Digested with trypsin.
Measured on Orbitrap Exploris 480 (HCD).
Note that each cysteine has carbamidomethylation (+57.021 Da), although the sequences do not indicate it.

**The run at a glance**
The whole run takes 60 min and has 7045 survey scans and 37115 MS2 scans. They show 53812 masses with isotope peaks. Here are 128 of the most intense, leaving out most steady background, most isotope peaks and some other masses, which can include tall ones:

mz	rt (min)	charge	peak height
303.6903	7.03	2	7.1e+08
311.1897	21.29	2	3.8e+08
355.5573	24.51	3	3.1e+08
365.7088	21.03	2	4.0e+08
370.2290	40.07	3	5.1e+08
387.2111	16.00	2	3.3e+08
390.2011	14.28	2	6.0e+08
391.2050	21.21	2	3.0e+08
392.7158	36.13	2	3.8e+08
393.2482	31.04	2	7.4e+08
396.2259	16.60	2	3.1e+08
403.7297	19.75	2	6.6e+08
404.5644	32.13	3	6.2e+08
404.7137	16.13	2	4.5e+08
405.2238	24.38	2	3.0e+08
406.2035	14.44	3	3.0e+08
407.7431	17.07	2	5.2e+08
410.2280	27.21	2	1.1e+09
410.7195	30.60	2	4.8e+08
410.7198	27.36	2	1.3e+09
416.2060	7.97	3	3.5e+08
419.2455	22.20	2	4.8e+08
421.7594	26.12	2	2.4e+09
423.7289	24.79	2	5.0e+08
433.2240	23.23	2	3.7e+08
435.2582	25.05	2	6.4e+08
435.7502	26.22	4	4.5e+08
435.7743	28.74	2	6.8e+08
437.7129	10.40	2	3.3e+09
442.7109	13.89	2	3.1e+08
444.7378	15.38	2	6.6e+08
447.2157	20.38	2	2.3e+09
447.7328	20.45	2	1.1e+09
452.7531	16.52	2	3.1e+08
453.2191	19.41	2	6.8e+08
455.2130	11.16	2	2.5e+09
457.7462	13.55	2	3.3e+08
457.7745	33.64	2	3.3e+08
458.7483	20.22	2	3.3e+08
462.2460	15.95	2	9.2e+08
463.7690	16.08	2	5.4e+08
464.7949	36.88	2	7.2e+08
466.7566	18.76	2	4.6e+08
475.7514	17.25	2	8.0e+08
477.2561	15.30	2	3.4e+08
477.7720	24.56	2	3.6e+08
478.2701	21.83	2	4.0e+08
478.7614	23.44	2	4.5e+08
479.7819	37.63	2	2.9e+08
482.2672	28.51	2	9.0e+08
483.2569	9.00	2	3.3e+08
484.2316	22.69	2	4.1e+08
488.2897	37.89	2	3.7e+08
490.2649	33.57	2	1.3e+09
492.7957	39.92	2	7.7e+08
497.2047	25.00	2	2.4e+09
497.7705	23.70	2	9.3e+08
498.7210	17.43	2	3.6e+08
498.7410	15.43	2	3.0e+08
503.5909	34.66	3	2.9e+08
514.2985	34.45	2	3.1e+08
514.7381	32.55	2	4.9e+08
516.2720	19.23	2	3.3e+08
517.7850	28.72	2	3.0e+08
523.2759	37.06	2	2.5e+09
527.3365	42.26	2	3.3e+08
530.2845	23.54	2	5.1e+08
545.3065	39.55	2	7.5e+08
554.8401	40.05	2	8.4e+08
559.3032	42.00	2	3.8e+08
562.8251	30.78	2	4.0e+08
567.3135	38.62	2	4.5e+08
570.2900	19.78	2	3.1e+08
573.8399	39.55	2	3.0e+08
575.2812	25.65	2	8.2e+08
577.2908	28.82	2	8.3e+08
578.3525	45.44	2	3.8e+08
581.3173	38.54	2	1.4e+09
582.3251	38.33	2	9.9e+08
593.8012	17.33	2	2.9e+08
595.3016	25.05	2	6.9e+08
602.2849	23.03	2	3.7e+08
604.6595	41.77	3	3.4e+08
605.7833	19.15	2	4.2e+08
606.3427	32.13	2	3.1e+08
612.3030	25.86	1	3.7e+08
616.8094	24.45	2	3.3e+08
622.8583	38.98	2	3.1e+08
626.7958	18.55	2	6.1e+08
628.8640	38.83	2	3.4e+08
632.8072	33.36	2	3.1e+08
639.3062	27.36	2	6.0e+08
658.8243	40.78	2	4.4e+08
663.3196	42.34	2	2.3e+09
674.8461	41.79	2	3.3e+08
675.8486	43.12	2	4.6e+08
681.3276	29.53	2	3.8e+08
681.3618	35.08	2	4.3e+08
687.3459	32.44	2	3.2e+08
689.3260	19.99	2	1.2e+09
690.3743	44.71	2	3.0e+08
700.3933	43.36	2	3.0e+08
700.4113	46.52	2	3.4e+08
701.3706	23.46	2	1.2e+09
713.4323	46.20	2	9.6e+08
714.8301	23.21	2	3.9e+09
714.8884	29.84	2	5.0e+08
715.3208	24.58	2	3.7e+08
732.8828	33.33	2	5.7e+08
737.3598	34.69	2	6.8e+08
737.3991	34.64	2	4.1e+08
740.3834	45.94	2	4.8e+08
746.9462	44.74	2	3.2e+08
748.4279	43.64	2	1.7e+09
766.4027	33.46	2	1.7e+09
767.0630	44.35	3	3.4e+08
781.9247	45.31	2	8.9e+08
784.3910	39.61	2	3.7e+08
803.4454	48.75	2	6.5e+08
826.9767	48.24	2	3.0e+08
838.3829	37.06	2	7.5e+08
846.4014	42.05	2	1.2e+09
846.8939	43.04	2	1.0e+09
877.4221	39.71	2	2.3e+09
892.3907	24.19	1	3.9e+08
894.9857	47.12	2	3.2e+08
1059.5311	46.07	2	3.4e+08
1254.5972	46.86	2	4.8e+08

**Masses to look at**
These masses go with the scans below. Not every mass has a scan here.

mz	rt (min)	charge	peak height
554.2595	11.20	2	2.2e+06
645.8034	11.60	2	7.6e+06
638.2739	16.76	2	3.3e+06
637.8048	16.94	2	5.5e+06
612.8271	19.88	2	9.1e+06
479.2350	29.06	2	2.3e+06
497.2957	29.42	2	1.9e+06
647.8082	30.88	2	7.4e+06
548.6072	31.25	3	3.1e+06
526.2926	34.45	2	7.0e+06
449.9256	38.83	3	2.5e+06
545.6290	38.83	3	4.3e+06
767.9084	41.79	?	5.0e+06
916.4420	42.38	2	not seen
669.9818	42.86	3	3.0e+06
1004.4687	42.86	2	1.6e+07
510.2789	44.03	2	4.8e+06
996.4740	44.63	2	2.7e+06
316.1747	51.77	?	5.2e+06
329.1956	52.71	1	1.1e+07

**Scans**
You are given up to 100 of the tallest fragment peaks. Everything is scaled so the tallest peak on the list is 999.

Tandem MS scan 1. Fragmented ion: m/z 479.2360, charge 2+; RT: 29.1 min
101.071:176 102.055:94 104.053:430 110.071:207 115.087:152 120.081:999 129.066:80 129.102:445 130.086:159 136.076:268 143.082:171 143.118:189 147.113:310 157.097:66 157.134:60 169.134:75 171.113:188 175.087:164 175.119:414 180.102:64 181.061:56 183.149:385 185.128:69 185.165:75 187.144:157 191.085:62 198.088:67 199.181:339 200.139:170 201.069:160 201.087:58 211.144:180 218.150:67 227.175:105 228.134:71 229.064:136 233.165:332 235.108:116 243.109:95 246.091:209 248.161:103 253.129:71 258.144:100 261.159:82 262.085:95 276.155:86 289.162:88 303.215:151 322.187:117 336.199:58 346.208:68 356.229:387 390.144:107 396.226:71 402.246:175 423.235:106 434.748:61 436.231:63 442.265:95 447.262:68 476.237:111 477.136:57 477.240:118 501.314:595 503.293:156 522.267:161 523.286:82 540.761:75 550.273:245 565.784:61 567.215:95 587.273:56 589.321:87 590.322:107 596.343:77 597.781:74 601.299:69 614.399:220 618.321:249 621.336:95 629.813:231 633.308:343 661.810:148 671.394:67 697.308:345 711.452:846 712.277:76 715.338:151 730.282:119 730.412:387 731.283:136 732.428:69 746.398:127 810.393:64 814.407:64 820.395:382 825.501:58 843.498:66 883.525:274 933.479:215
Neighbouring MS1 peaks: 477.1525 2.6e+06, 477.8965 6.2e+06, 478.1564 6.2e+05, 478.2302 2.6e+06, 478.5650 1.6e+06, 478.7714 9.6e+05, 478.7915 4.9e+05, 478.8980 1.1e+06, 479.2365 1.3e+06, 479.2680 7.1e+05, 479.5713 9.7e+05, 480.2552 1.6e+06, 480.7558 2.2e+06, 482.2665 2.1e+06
Explained peaks:
ion	m/z
M immonium	104.053
F immonium	120.081
y1	175.119
a2	233.165
b2	261.159
y2	289.162
y3	436.231
y4	550.273
y5-CH4SO	633.308
y5	697.308
y6-CH4SO	746.398
y6	810.393
Peptide call: FLM[Oxidation]NFNR - 99%
Probable second peptide in the scan: DGGHAEYLLAEEK, 3+, precursor 477.90. Ions: y1 147.113, y2 276.155, y4 476.237, b6 567.215, y5 589.321, b7 730.282

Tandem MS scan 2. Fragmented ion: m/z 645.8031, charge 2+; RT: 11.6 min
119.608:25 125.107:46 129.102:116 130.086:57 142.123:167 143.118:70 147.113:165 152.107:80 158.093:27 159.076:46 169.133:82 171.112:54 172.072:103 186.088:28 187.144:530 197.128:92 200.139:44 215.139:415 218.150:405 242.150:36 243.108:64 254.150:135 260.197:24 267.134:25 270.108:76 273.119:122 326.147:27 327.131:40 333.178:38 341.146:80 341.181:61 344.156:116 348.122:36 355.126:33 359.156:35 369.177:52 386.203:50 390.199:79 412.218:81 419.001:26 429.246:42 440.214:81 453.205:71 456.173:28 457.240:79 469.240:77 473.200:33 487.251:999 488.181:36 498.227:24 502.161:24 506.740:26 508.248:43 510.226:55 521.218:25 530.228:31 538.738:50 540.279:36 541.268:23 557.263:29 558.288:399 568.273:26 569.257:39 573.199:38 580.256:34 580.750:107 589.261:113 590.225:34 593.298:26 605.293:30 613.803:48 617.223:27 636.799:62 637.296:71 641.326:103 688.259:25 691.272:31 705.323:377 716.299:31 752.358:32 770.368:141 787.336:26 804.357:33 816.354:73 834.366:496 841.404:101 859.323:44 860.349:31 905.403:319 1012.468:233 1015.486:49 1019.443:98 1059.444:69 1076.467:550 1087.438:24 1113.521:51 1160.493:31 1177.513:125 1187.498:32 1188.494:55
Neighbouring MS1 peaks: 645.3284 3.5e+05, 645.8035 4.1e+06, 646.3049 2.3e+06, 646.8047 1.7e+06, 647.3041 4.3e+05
Explained peaks:
ion	m/z
y1-H2O	129.102
y1-NH3	130.086
y1	147.113
internal NA-CO	158.093
internal TG	159.076
internal GN	172.072
internal NA	186.088
a2	187.144
b2-H2O	197.128
y2-H2O	200.139
b2	215.139
y2	218.150
internal GNA	243.108
b3-H2O	254.150
internal PGD	270.108
internal TGN	273.119
y3	333.178
internal APGD	341.146
y7-H2O++	344.156
internal AEM[Oxidation]	348.122
b4-NH3	369.177
b4	386.203
y4	390.199
a5	429.246
b5-NH3	440.214
y9++	453.205
b5	457.240
y5-H2O	469.240
y5	487.251
y11-CH4SO++	506.740
y10++	510.226
y11-NH3++	530.228
y11++	538.738
y6-H2O	540.279
y12-CH4SO++	557.263
y6	558.288
b6-H2O	568.273
b6-NH3	569.257
y12-H2O++	580.256
y12-NH3++	580.750
y12++	589.261
p-CH4SO++	613.803
p-H2O++	636.799
p-NH3++	637.296
y7-CH4SO	641.326
y7	705.323
y8-CH4SO	770.368
b8-NH3	787.336
b8	804.357
y8-H2O	816.354
y8	834.366
y9-CH4SO	841.404
y9	905.403
y11-CH4SO	1012.468
y10	1019.443
y11-NH3	1059.444
y11	1076.467
y12-CH4SO	1113.521
y12-NH3	1160.493
y12	1177.513
Peptide call: LTGNAEM[Oxidation]APGDAK - 99%

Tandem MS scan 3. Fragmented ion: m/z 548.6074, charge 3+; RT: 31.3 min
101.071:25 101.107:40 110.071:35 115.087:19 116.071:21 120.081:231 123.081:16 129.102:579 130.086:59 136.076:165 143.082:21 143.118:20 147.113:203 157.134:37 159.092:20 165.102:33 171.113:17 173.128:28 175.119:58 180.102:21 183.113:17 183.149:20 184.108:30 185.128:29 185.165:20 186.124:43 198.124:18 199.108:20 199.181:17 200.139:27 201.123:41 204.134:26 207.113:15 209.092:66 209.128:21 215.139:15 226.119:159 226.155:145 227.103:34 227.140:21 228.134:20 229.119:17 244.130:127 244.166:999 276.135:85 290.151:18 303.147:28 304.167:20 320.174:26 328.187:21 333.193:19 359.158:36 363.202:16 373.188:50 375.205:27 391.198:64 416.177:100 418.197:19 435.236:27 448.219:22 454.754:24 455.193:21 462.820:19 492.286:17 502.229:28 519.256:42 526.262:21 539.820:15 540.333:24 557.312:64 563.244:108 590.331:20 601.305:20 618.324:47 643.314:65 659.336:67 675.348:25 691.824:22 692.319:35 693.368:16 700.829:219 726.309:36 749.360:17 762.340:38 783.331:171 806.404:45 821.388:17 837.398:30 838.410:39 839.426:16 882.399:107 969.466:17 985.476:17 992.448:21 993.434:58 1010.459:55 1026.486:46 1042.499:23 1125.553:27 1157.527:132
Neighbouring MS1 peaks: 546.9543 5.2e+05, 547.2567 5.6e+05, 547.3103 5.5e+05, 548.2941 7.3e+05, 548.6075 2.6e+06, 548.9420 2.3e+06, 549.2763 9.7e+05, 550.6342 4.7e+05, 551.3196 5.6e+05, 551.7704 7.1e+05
Explained peaks:
ion	m/z
Q immonium	101.071
K immonium	101.107
F immonium	120.081
y1-H2O	129.102
y1-NH3	130.086
Y immonium	136.076
y1	147.113
y3++	180.102
internal GK	186.124
internal QV-CO	200.139
b2-H2O	226.119
y2-H2O	226.155
b2-NH3	227.103
y2-NH3	227.140
internal QV	228.134
b2	244.130
y2	244.166
internal FQ	276.135
internal FGK	333.193
internal KDD	359.158
a3	363.202
b3-H2O	373.188
internal FQV	375.205
b3	391.198
internal GKDD	416.177
internal QVGY	448.219
b4-NH3	502.229
b4	519.256
a5	590.331
b5	618.324
b11++	643.314
y6	659.336
b6	675.348
b12-H2O++	691.824
b12-NH3++	692.319
b12++	700.829
b13++	749.360
y7	806.404
b7-NH3	821.388
b7	838.410
y8	969.466
b8	985.476
y9	1026.486
b9	1042.499
y10	1125.553
Peptide call: DKFQVGYFGKDDPK - 99%

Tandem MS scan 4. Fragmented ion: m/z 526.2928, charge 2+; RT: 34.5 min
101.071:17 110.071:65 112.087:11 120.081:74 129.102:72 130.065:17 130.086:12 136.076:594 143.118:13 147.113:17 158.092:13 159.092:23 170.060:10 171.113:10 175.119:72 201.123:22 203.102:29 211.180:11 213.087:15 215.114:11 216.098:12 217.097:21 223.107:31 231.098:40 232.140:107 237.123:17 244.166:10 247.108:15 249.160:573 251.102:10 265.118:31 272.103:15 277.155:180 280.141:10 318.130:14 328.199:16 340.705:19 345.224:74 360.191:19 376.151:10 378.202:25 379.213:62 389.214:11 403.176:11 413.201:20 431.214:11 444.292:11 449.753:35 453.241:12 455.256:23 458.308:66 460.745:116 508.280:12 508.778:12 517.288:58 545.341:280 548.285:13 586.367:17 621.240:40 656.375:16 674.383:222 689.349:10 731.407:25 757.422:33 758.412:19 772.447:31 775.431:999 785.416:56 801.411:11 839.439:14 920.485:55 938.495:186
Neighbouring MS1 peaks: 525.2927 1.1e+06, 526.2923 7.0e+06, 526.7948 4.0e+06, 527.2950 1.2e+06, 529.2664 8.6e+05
Explained peaks:
ion	m/z
R-NH3 immonium	112.087
Y immonium	136.076
internal IG-CO	143.118
y1-NH3	158.092
internal IG	171.113
y1	175.119
internal SL	201.123
internal TE-CO	203.102
internal TE-H2O	213.087
y2-NH3	215.114
internal TE	231.098
y2	232.140
internal YT-CO	237.123
internal YT-H2O	247.108
a2	249.160
internal YT	265.118
b2	277.155
internal TES	318.130
y3-NH3	328.199
y3	345.224
b3-H2O	360.191
b3	378.202
y7-H2O++	379.213
internal TESL	431.214
y4	458.308
y8-H2O++	460.745
p-H2O++	517.288
y5	545.341
y6-H2O	656.375
y6	674.383
b6-H2O	689.349
y7-H2O	757.422
y7	775.431
y8-H2O	920.485
y8	938.495
Peptide call: LYTESLIGR - 99%

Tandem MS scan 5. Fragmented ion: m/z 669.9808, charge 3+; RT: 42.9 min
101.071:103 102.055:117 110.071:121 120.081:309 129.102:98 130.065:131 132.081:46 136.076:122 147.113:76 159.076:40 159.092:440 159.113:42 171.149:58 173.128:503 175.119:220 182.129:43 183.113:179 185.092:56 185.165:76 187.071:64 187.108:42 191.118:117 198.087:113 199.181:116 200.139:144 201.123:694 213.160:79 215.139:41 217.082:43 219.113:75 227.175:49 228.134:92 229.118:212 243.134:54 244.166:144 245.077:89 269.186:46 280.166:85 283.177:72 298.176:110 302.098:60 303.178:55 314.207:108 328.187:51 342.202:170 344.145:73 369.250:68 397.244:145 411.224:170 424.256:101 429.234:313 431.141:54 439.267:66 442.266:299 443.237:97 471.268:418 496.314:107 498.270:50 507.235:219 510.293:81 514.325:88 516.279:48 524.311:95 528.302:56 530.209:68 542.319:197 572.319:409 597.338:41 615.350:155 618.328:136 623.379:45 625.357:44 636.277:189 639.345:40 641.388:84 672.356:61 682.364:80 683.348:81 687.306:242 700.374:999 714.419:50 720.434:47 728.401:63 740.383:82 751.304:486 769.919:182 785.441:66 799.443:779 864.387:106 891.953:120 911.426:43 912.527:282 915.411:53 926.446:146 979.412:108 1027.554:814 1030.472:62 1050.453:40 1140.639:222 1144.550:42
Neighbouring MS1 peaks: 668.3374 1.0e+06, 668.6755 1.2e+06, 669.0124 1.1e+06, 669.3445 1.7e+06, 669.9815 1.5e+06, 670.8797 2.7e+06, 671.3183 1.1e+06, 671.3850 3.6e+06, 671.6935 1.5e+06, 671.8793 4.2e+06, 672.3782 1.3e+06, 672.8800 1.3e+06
Explained peaks:
ion	m/z
Q immonium	101.071
E immonium	102.055
F immonium	120.081
y1	175.119
a2	191.118
b2	219.113
y2	303.178
y4-CH4SO	443.237
b5-H2O	498.270
y4	507.235
b5	516.279
b6-H2O	597.338
b6	615.350
y5	636.277
y6-CH4SO	687.306
b7	714.419
y6	751.304
y7	864.387
y8-CH4SO	915.411
y8	979.412
y9	1050.453
b11	1144.550
Peptide call: FAPSLVVEDADIDEGM[Oxidation]QR - 99%

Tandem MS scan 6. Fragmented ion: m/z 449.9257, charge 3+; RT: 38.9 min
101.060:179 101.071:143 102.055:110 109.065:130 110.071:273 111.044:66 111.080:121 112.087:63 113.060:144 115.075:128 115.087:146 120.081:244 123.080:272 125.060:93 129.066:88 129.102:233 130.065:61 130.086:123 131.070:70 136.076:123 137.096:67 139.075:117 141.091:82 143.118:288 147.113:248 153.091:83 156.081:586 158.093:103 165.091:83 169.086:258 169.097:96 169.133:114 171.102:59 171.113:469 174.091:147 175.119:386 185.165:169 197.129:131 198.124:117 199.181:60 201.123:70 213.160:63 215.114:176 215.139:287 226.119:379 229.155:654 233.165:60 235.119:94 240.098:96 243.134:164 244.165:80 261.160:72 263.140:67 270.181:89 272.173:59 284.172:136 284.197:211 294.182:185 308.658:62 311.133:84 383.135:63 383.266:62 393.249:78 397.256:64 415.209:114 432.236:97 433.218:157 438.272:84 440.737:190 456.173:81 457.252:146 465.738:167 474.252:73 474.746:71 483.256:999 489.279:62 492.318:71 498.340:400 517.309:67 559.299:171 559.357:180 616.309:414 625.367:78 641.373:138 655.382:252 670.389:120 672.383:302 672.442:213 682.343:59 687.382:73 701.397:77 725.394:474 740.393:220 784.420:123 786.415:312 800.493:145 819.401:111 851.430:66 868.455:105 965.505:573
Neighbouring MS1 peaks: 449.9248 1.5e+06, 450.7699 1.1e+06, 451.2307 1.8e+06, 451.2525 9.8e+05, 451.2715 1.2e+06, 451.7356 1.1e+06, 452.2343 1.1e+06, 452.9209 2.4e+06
Explained peaks:
ion	m/z
Q immonium	101.071
H immonium	110.071
y1-H2O	129.102
y1-NH3	130.086
a2	143.118
y1	147.113
b2	171.113
internal GLV	270.181
y2	284.172
b3	284.197
b4	383.266
y3	397.256
internal LVPQ	438.272
internal PQDD	456.173
y8-H2O++	474.252
y8-NH3++	474.746
y8++	483.256
y5	625.367
internal PQDDIL	682.343
y6	740.393
y7-NH3	851.430
y7	868.455
y8	965.505
Peptide call: IGLVPQDDILHK - 99%

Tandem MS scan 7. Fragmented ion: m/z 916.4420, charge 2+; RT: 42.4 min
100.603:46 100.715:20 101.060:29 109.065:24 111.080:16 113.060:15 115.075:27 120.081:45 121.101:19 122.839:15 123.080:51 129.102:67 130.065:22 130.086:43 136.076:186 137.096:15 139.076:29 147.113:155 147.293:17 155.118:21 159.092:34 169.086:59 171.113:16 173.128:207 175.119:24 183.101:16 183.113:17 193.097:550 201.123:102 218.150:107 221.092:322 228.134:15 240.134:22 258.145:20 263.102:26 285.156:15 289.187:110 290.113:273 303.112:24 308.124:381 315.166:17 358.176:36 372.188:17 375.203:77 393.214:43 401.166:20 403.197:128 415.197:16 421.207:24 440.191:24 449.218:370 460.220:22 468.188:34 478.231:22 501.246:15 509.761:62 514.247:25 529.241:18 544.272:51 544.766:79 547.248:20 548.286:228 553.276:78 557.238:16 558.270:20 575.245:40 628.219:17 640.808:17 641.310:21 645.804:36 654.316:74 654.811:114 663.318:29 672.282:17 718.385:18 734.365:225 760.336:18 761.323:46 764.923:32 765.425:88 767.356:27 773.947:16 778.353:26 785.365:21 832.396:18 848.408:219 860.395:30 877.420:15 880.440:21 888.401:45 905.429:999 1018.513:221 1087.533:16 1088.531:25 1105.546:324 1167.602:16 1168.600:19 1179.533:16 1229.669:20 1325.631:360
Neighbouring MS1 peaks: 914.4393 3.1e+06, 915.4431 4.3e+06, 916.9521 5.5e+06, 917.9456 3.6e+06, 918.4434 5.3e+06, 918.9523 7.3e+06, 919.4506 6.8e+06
Explained peaks: no assignments
Peptide call: no confident match

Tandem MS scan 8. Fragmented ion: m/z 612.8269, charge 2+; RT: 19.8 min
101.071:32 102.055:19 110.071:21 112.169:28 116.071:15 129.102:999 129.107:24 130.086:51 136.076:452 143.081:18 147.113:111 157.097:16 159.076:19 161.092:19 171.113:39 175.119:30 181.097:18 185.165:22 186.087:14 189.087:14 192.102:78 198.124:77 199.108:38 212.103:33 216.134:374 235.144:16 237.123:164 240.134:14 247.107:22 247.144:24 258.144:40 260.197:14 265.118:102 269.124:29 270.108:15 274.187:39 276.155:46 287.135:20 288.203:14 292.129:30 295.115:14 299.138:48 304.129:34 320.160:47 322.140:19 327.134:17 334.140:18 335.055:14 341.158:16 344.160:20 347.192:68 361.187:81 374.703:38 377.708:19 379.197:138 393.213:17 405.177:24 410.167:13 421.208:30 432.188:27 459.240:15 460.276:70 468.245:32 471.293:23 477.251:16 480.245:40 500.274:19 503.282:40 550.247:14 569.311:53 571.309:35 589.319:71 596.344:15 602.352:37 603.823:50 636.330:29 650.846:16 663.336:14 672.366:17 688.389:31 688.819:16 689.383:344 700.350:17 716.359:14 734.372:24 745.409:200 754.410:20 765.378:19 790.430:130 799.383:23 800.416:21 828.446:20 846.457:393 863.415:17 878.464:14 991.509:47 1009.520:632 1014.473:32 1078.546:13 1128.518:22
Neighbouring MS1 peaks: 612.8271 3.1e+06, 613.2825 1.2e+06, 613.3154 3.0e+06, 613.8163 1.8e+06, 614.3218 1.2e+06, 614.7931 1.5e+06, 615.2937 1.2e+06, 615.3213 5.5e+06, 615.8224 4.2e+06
Explained peaks:
ion	m/z
E immonium	102.055
y1-H2O	129.102
y1-NH3	130.086
Y immonium	136.076
y1	147.113
internal GV	157.097
internal TG	159.076
b2-H2O	198.124
b2-NH3	199.108
b2	216.134
internal YT-CO	237.123
internal YT-H2O	247.107
y2-H2O	258.144
internal YT	265.118
y2	276.155
internal YTG-H2O	304.129
internal YTG	322.140
y3	347.192
b3-H2O	361.187
b3	379.197
internal KYT	393.213
internal YTGV	421.208
y4	460.276
b4	480.245
y10++	569.311
y5-H2O	571.309
y5	589.319
p-H2O++	603.823
b6	636.330
y6	688.389
y7	745.409
b7	765.378
y8-H2O	828.446
y8	846.457
b8	878.464
y9-H2O	991.509
y9	1009.520
b10	1078.546
Peptide call: SKYTGVELAEK - 99%

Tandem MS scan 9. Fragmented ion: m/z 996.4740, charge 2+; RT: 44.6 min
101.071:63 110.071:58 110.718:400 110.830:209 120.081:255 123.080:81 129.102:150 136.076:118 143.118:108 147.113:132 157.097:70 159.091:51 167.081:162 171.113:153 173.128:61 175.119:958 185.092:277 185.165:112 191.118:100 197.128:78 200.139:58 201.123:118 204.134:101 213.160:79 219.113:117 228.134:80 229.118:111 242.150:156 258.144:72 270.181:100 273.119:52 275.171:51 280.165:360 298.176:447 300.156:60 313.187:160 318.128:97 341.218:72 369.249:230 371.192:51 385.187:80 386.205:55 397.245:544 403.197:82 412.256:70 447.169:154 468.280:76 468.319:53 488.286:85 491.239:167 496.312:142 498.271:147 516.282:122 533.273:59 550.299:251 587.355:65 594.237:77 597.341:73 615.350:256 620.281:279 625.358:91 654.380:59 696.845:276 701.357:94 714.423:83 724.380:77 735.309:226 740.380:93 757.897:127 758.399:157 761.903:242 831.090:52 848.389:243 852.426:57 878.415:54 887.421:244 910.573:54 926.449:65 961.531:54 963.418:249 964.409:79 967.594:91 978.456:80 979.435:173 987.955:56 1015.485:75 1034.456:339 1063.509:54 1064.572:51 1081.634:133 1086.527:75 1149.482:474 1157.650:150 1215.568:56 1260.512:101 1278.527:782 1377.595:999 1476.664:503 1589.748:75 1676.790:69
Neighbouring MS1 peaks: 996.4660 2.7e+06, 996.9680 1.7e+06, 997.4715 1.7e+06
Relative to scan 5, this peptide measures about 15.99 Da lighter. Recurring here: that scan's b2, b5, b6, b7 and y1. Moved by the same mass: scan 5's y4 to 491.239, y5 to 620.281, y6 to 735.309, y7 to 848.389, y8 to 963.418.
Explained peaks:
ion	m/z
Q immonium	101.071
F immonium	120.081
internal PS-CO	157.097
internal PS-H2O	167.081
internal SL-CO	173.128
y1	175.119
internal PS	185.092
internal LV-CO	185.165
a2	191.118
internal SL	201.123
internal LV	213.160
b2	219.113
internal VE	229.118
internal PSL-H2O	280.165
internal PSL	298.176
internal ADI	300.156
b4-H2O	385.187
internal PSLV	397.245
b4	403.197
a5	488.286
y4	491.239
internal PSLVV	496.312
b5-H2O	498.271
b5	516.282
a6	587.355
b6-H2O	597.341
b6	615.350
y5	620.281
internal PSLVVE	625.358
b7	714.423
y6	735.309
y7	848.389
y16-H2O++	878.415
y16++	887.421
y8	963.418
p-NH3++	987.955
y9	1034.456
y10	1149.482
y11-H2O	1260.512
y11	1278.527
y12	1377.595
y13	1476.664
y14	1589.748
y15	1676.790
Peptide call: FAPSLVVEDADIDEGMQR - 99%

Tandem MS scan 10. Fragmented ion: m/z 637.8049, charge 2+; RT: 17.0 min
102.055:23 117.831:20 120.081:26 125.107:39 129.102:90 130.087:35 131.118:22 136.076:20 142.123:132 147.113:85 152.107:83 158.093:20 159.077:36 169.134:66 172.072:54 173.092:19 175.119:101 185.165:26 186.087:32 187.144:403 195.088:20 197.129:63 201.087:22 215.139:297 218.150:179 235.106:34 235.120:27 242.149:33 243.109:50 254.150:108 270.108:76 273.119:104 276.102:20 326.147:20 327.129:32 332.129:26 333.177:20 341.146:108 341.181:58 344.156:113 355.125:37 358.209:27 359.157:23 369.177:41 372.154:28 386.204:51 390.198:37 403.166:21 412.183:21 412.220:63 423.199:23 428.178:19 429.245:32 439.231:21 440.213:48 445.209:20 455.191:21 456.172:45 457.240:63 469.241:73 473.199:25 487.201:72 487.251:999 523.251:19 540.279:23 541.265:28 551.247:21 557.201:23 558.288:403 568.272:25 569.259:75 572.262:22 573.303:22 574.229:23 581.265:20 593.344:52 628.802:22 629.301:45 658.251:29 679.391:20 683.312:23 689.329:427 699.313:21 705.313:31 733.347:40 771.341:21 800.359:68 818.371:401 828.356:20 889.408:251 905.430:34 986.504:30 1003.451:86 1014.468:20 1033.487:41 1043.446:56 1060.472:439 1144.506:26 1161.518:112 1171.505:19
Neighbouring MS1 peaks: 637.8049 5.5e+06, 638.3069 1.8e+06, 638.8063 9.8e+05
Relative to scan 2, this peptide measures about 16.00 Da lighter. Recurring here: scan 2's b4, b5, y1, y2, y3, y4, y5 and y6. Shifted by that mass, divided by the ion's charge: scan 2's y7 to 689.329, y8 to 818.371, y9 to 889.408, y9++ to 445.209, y10 to 1003.451.
Explained peaks:
ion	m/z
E immonium	102.055
y1-H2O	129.102
y1-NH3	130.087
y1	147.113
internal NA-CO	158.093
internal TG	159.077
internal GN	172.072
internal AE-CO	173.092
internal NA	186.087
a2	187.144
b2-H2O	197.129
internal AE	201.087
b2	215.139
y2	218.150
internal GNA	243.109
b3-H2O	254.150
internal PGD	270.108
internal TGN	273.119
internal AEM	332.129
y3	333.177
internal APGD	341.146
internal TGNA	344.156
a4	358.209
b4-NH3	369.177
internal GNAE	372.154
b4	386.204
y4	390.198
internal AEMA	403.166
a5	429.245
b5-H2O	439.231
b5-NH3	440.213
y9++	445.209
b5	457.240
y5-H2O	469.241
y5	487.251
y6-H2O	540.279
y6-NH3	541.265
y6	558.288
b6-H2O	568.272
b6-NH3	569.259
y12-H2O++	572.262
y12++	581.265
p-H2O++	628.802
y7	689.329
b7-H2O	699.313
b8-NH3	771.341
y8-H2O	800.359
y8	818.371
y9	889.408
y10	1003.451
y11-NH3	1043.446
y11	1060.472
y12	1161.518
Peptide call: LTGNAEMAPGDAK - 99%

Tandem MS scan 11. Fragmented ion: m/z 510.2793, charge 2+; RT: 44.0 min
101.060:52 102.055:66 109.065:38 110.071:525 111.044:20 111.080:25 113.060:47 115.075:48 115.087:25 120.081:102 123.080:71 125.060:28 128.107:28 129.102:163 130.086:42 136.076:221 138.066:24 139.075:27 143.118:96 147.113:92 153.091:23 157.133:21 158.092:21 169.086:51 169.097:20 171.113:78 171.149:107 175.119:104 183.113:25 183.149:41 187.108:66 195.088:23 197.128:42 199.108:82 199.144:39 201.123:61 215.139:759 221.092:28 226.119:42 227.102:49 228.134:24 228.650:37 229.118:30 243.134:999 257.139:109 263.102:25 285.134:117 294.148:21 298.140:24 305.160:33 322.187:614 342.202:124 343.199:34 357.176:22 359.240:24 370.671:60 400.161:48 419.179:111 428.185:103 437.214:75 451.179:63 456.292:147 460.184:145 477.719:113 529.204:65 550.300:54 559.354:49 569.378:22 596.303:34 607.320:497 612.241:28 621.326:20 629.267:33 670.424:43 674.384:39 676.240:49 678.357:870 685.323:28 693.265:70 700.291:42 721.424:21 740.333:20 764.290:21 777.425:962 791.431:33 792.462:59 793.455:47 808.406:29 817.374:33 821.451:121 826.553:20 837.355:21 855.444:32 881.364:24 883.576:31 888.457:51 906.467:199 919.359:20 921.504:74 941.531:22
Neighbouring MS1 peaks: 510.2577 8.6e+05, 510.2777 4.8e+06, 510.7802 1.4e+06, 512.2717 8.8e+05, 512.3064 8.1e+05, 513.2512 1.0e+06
Explained peaks:
ion	m/z
E immonium	102.055
F immonium	120.081
internal VA-CO	143.118
y1-NH3	158.092
internal VA	171.113
y1	175.119
internal EV-CO	201.123
a2	215.139
internal VAG	228.134
internal EV	229.118
b2	243.134
internal DF	263.102
y2-NH3	305.160
y2	322.187
b3	342.202
internal EVAG	357.176
y3	437.214
y4	550.300
y5	607.320
y6	678.357
y7	777.425
y8-H2O	888.457
y8	906.467
Peptide call: LEVAGLDFR - 99%

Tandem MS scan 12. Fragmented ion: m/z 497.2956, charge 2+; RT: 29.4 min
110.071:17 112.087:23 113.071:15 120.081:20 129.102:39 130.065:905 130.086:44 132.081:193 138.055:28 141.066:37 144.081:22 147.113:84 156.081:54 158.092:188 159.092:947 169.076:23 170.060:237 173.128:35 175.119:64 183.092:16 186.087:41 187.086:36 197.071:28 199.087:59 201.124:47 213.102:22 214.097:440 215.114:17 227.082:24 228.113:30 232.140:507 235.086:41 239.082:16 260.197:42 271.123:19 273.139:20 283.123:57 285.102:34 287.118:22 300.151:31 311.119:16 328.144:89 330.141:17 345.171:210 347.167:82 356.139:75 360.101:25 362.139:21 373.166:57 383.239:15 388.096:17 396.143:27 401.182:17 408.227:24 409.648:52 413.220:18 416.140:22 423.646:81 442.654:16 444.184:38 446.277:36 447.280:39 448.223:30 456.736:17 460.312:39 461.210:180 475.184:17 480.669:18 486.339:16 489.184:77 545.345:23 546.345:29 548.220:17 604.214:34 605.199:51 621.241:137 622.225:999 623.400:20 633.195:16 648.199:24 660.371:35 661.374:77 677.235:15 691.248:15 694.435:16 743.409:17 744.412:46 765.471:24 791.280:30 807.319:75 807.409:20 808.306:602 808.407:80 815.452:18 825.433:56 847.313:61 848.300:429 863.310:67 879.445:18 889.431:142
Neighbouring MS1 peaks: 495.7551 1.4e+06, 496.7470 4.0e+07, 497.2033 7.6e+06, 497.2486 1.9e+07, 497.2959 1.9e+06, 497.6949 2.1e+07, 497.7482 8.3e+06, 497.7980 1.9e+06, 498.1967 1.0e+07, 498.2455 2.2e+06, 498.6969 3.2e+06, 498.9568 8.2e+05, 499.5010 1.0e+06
Explained peaks:
ion	m/z
H immonium	110.071
R-NH3 immonium	112.087
y1-NH3	158.092
y1	175.119
a2	201.124
y7++	383.239
y4	486.339
y5	623.400
y6	694.435
y7	765.471
Peptide call: DLAAHVVLR - 50%
Probable second peptide in the scan: NAM[Oxidation]DVWIK, 2+, precursor 496.75. Ions: y1 147.113, b2 186.087, y2 260.197, y3 446.277, y4 545.345, y5 660.371, y6 807.409

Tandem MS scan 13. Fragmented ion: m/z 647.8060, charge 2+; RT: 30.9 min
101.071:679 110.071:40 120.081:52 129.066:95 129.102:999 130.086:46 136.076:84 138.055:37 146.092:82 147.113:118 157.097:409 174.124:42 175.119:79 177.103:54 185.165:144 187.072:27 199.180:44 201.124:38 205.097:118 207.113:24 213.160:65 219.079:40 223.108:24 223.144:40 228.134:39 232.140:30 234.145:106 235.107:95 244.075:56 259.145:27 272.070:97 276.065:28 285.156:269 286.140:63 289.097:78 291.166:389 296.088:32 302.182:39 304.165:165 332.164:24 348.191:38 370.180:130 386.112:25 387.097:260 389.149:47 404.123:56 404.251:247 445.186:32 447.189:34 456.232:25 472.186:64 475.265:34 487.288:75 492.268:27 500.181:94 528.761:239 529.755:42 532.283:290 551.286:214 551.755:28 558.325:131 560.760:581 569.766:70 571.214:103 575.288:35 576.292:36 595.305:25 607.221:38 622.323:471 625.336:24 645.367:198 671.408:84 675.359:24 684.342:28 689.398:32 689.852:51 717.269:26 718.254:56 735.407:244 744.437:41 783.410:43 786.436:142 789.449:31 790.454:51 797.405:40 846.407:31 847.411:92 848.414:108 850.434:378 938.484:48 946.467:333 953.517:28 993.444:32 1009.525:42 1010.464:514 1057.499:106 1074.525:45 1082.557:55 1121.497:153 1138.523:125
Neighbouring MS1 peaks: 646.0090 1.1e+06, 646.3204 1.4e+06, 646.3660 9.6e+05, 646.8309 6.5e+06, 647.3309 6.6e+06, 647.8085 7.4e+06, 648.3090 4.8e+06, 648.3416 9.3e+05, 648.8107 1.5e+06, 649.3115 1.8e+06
Explained peaks:
ion	m/z
Q immonium	101.071
a2	129.102
y1-NH3	130.086
y1	147.113
b2	157.097
internal AM[Oxidation]	219.079
internal VQ	228.134
y2	234.145
internal CD	276.065
b3	285.156
internal QC	289.097
y3	291.166
internal LAM[Oxidation]	332.164
internal CDL	389.149
internal QCD	404.123
y4	404.251
b4	445.186
internal DLAM[Oxidation]	447.189
y5-CH4SO	487.288
y5	551.286
y6-CH4SO	558.325
y10-H2O++	560.760
y10++	569.766
y6	622.323
y7-CH4SO	671.408
y7	735.407
y8-CH4SO	786.436
y8	850.434
y9-CH4SO	946.467
y9-NH3	993.444
y9	1010.464
y10-CH4SO	1074.525
y10-NH3	1121.497
y10	1138.523
Peptide call: GVQCDLAM[Oxidation]IGSK - 90%

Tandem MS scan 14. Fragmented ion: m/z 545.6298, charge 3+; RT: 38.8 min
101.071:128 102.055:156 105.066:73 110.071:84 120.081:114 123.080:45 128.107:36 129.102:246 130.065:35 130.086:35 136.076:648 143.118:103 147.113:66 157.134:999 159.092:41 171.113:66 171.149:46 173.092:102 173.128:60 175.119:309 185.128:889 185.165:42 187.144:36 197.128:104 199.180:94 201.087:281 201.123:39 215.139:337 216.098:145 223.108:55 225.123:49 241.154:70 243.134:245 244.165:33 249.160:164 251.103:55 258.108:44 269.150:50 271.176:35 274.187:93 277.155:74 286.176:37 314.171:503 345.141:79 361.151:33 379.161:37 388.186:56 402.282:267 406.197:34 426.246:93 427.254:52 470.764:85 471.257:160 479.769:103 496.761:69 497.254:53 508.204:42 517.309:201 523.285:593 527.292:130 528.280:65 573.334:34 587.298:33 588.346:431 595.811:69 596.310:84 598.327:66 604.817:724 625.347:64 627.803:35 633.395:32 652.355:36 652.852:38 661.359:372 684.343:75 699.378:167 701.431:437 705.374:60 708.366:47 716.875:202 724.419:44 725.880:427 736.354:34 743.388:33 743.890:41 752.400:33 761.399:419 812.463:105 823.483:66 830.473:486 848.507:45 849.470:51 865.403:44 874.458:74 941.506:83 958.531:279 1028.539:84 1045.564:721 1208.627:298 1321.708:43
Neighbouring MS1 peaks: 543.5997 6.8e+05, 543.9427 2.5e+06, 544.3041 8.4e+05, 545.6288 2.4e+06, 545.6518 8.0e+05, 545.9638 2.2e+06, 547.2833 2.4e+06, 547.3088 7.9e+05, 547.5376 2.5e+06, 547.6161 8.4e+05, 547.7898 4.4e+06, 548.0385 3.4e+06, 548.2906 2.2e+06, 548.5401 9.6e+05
Explained peaks:
ion	m/z
Q immonium	101.071
E immonium	102.055
Y immonium	136.076
a2	157.134
internal AE-CO	173.092
y1	175.119
b2	185.128
internal AE	201.087
internal EL-CO	215.139
internal SQ	216.098
internal YS-CO	223.108
internal EL-H2O	225.123
internal EL	243.134
internal LY-CO	249.160
internal YS	251.103
internal QE	258.108
y2	274.187
internal LY	277.155
a3	286.176
b3	314.171
internal SQE	345.141
internal YSQ-H2O	361.151
internal YSQ	379.161
internal ELY-H2O	388.186
y3	402.282
internal ELY	406.197
b4	427.254
y8-H2O++	470.764
y8-NH3++	471.257
y8++	479.769
internal YSQE	508.204
y4	517.309
y9++	523.285
y5	588.346
y10-H2O++	595.811
y10-NH3++	596.310
y10++	604.817
y11-H2O++	652.355
y11-NH3++	652.852
y11++	661.359
y6	701.431
y12-H2O++	716.875
y12++	725.880
y13-H2O++	752.400
y13++	761.399
y7-H2O	812.463
y7	830.473
y8-NH3	941.506
y8	958.531
y9-NH3	1028.539
y9	1045.564
y10	1208.627
y11	1321.708
Peptide call: LAELYSQELADKVR - 99%

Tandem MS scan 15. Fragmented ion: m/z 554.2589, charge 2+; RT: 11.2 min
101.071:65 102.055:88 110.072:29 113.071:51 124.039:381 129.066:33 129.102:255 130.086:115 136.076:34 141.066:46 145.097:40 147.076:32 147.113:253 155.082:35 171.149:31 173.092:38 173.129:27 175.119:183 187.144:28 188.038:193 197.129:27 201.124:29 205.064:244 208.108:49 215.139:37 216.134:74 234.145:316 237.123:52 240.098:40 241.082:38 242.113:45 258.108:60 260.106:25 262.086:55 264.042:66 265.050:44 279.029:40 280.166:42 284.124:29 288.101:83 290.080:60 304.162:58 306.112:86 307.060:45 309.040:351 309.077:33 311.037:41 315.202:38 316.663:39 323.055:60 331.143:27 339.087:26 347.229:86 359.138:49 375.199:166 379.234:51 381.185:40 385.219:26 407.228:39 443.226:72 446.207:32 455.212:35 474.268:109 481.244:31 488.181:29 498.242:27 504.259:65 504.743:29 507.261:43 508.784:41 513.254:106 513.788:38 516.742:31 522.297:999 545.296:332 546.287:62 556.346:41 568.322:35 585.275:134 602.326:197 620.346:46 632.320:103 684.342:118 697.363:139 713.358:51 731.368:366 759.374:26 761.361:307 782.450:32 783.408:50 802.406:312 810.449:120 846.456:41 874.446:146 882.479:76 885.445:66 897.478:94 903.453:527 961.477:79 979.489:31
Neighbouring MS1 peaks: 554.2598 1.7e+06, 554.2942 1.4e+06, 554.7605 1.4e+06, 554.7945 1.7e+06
Explained peaks:
ion	m/z
Q immonium	101.071
E immonium	102.055
b2-CH4SO	141.066
y1	175.119
b2	205.064
b3-CH4SO	242.113
b3-H2O	288.101
y2	304.162
b3	306.112
b4-H2O	359.138
y3	375.199
y8-H2O++	443.226
y4	474.268
b5-H2O	488.181
y9-H2O++	516.742
y5	602.326
y6-H2O	713.358
y6	731.368
y7	802.406
y8-H2O	885.445
y8	903.453
Peptide call: GM[Oxidation]TAEQVAER - 99%

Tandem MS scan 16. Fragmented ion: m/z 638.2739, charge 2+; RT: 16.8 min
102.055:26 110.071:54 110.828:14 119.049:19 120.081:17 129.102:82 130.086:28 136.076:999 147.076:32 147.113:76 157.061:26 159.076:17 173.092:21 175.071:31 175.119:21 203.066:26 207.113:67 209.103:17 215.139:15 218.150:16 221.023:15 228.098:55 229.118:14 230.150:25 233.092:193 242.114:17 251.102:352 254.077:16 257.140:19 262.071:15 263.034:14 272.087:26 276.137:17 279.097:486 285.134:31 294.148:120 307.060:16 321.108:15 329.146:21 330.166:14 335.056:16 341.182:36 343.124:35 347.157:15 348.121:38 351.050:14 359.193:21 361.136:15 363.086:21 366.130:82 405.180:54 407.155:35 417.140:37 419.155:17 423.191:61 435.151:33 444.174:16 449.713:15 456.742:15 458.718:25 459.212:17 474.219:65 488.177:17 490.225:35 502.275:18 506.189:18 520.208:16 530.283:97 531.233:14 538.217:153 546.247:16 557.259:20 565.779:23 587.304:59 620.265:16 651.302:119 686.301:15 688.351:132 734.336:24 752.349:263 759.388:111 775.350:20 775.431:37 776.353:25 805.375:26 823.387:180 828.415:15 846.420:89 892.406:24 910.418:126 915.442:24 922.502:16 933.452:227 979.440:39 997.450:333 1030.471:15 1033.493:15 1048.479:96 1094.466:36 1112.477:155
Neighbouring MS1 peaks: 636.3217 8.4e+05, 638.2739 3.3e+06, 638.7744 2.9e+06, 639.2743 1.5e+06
Explained peaks:
ion	m/z
E immonium	102.055
y1-H2O	129.102
y1-NH3	130.086
Y immonium	136.076
internal SS-CO	147.076
y1	147.113
internal SS-H2O	157.061
internal SA	159.076
internal AT	173.092
internal SS	175.071
internal DS	203.066
internal TL	215.139
internal LD	229.118
y2-CH4SO	230.150
a2	251.102
y2-H2O	276.137
b2	279.097
y2	294.148
internal TLD	330.166
internal SSAT	347.157
b3-H2O	348.121
y3-CH4SO	359.193
internal DSSA	361.136
b3	366.130
y3-H2O	405.180
y3	423.191
b4-H2O	435.151
internal TLDE	459.212
y4-CH4SO	474.219
y9-H2O++	490.225
b5-H2O	506.189
y4-H2O	520.208
y4	538.217
y5-CH4SO	587.304
y5	651.302
y6-CH4SO	688.351
y6-H2O	734.336
y6	752.349
y7-CH4SO	759.388
y7-H2O	805.375
y7	823.387
y8-CH4SO	846.420
y8-H2O	892.406
y8	910.418
y9-CH4SO	933.452
y9-H2O	979.440
y9	997.450
y10-CH4SO	1048.479
y10-H2O	1094.466
y10	1112.477
Peptide call: YDSSATLDEM[Oxidation]K - 99%

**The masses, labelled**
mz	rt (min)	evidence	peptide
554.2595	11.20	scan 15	GM[Oxidation]TAEQVAER
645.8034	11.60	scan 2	LTGNAEM[Oxidation]APGDAK
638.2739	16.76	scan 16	YDSSATLDEM[Oxidation]K
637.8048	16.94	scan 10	LTGNAEMAPGDAK
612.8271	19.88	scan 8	SKYTGVELAEK
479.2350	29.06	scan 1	FLM[Oxidation]NFNR
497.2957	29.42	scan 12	DLAAHVVLR (only a guess)
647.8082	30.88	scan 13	GVQCDLAM[Oxidation]IGSK
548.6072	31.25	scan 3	DKFQVGYFGKDDPK
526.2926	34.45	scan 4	LYTESLIGR
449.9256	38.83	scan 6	IGLVPQDDILHK
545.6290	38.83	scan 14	LAELYSQELADKVR
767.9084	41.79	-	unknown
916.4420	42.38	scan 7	unknown
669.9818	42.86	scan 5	FAPSLVVEDADIDEGM[Oxidation]QR
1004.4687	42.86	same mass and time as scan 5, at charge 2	FAPSLVVEDADIDEGM[Oxidation]QR
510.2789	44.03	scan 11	LEVAGLDFR
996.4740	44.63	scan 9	FAPSLVVEDADIDEGMQR
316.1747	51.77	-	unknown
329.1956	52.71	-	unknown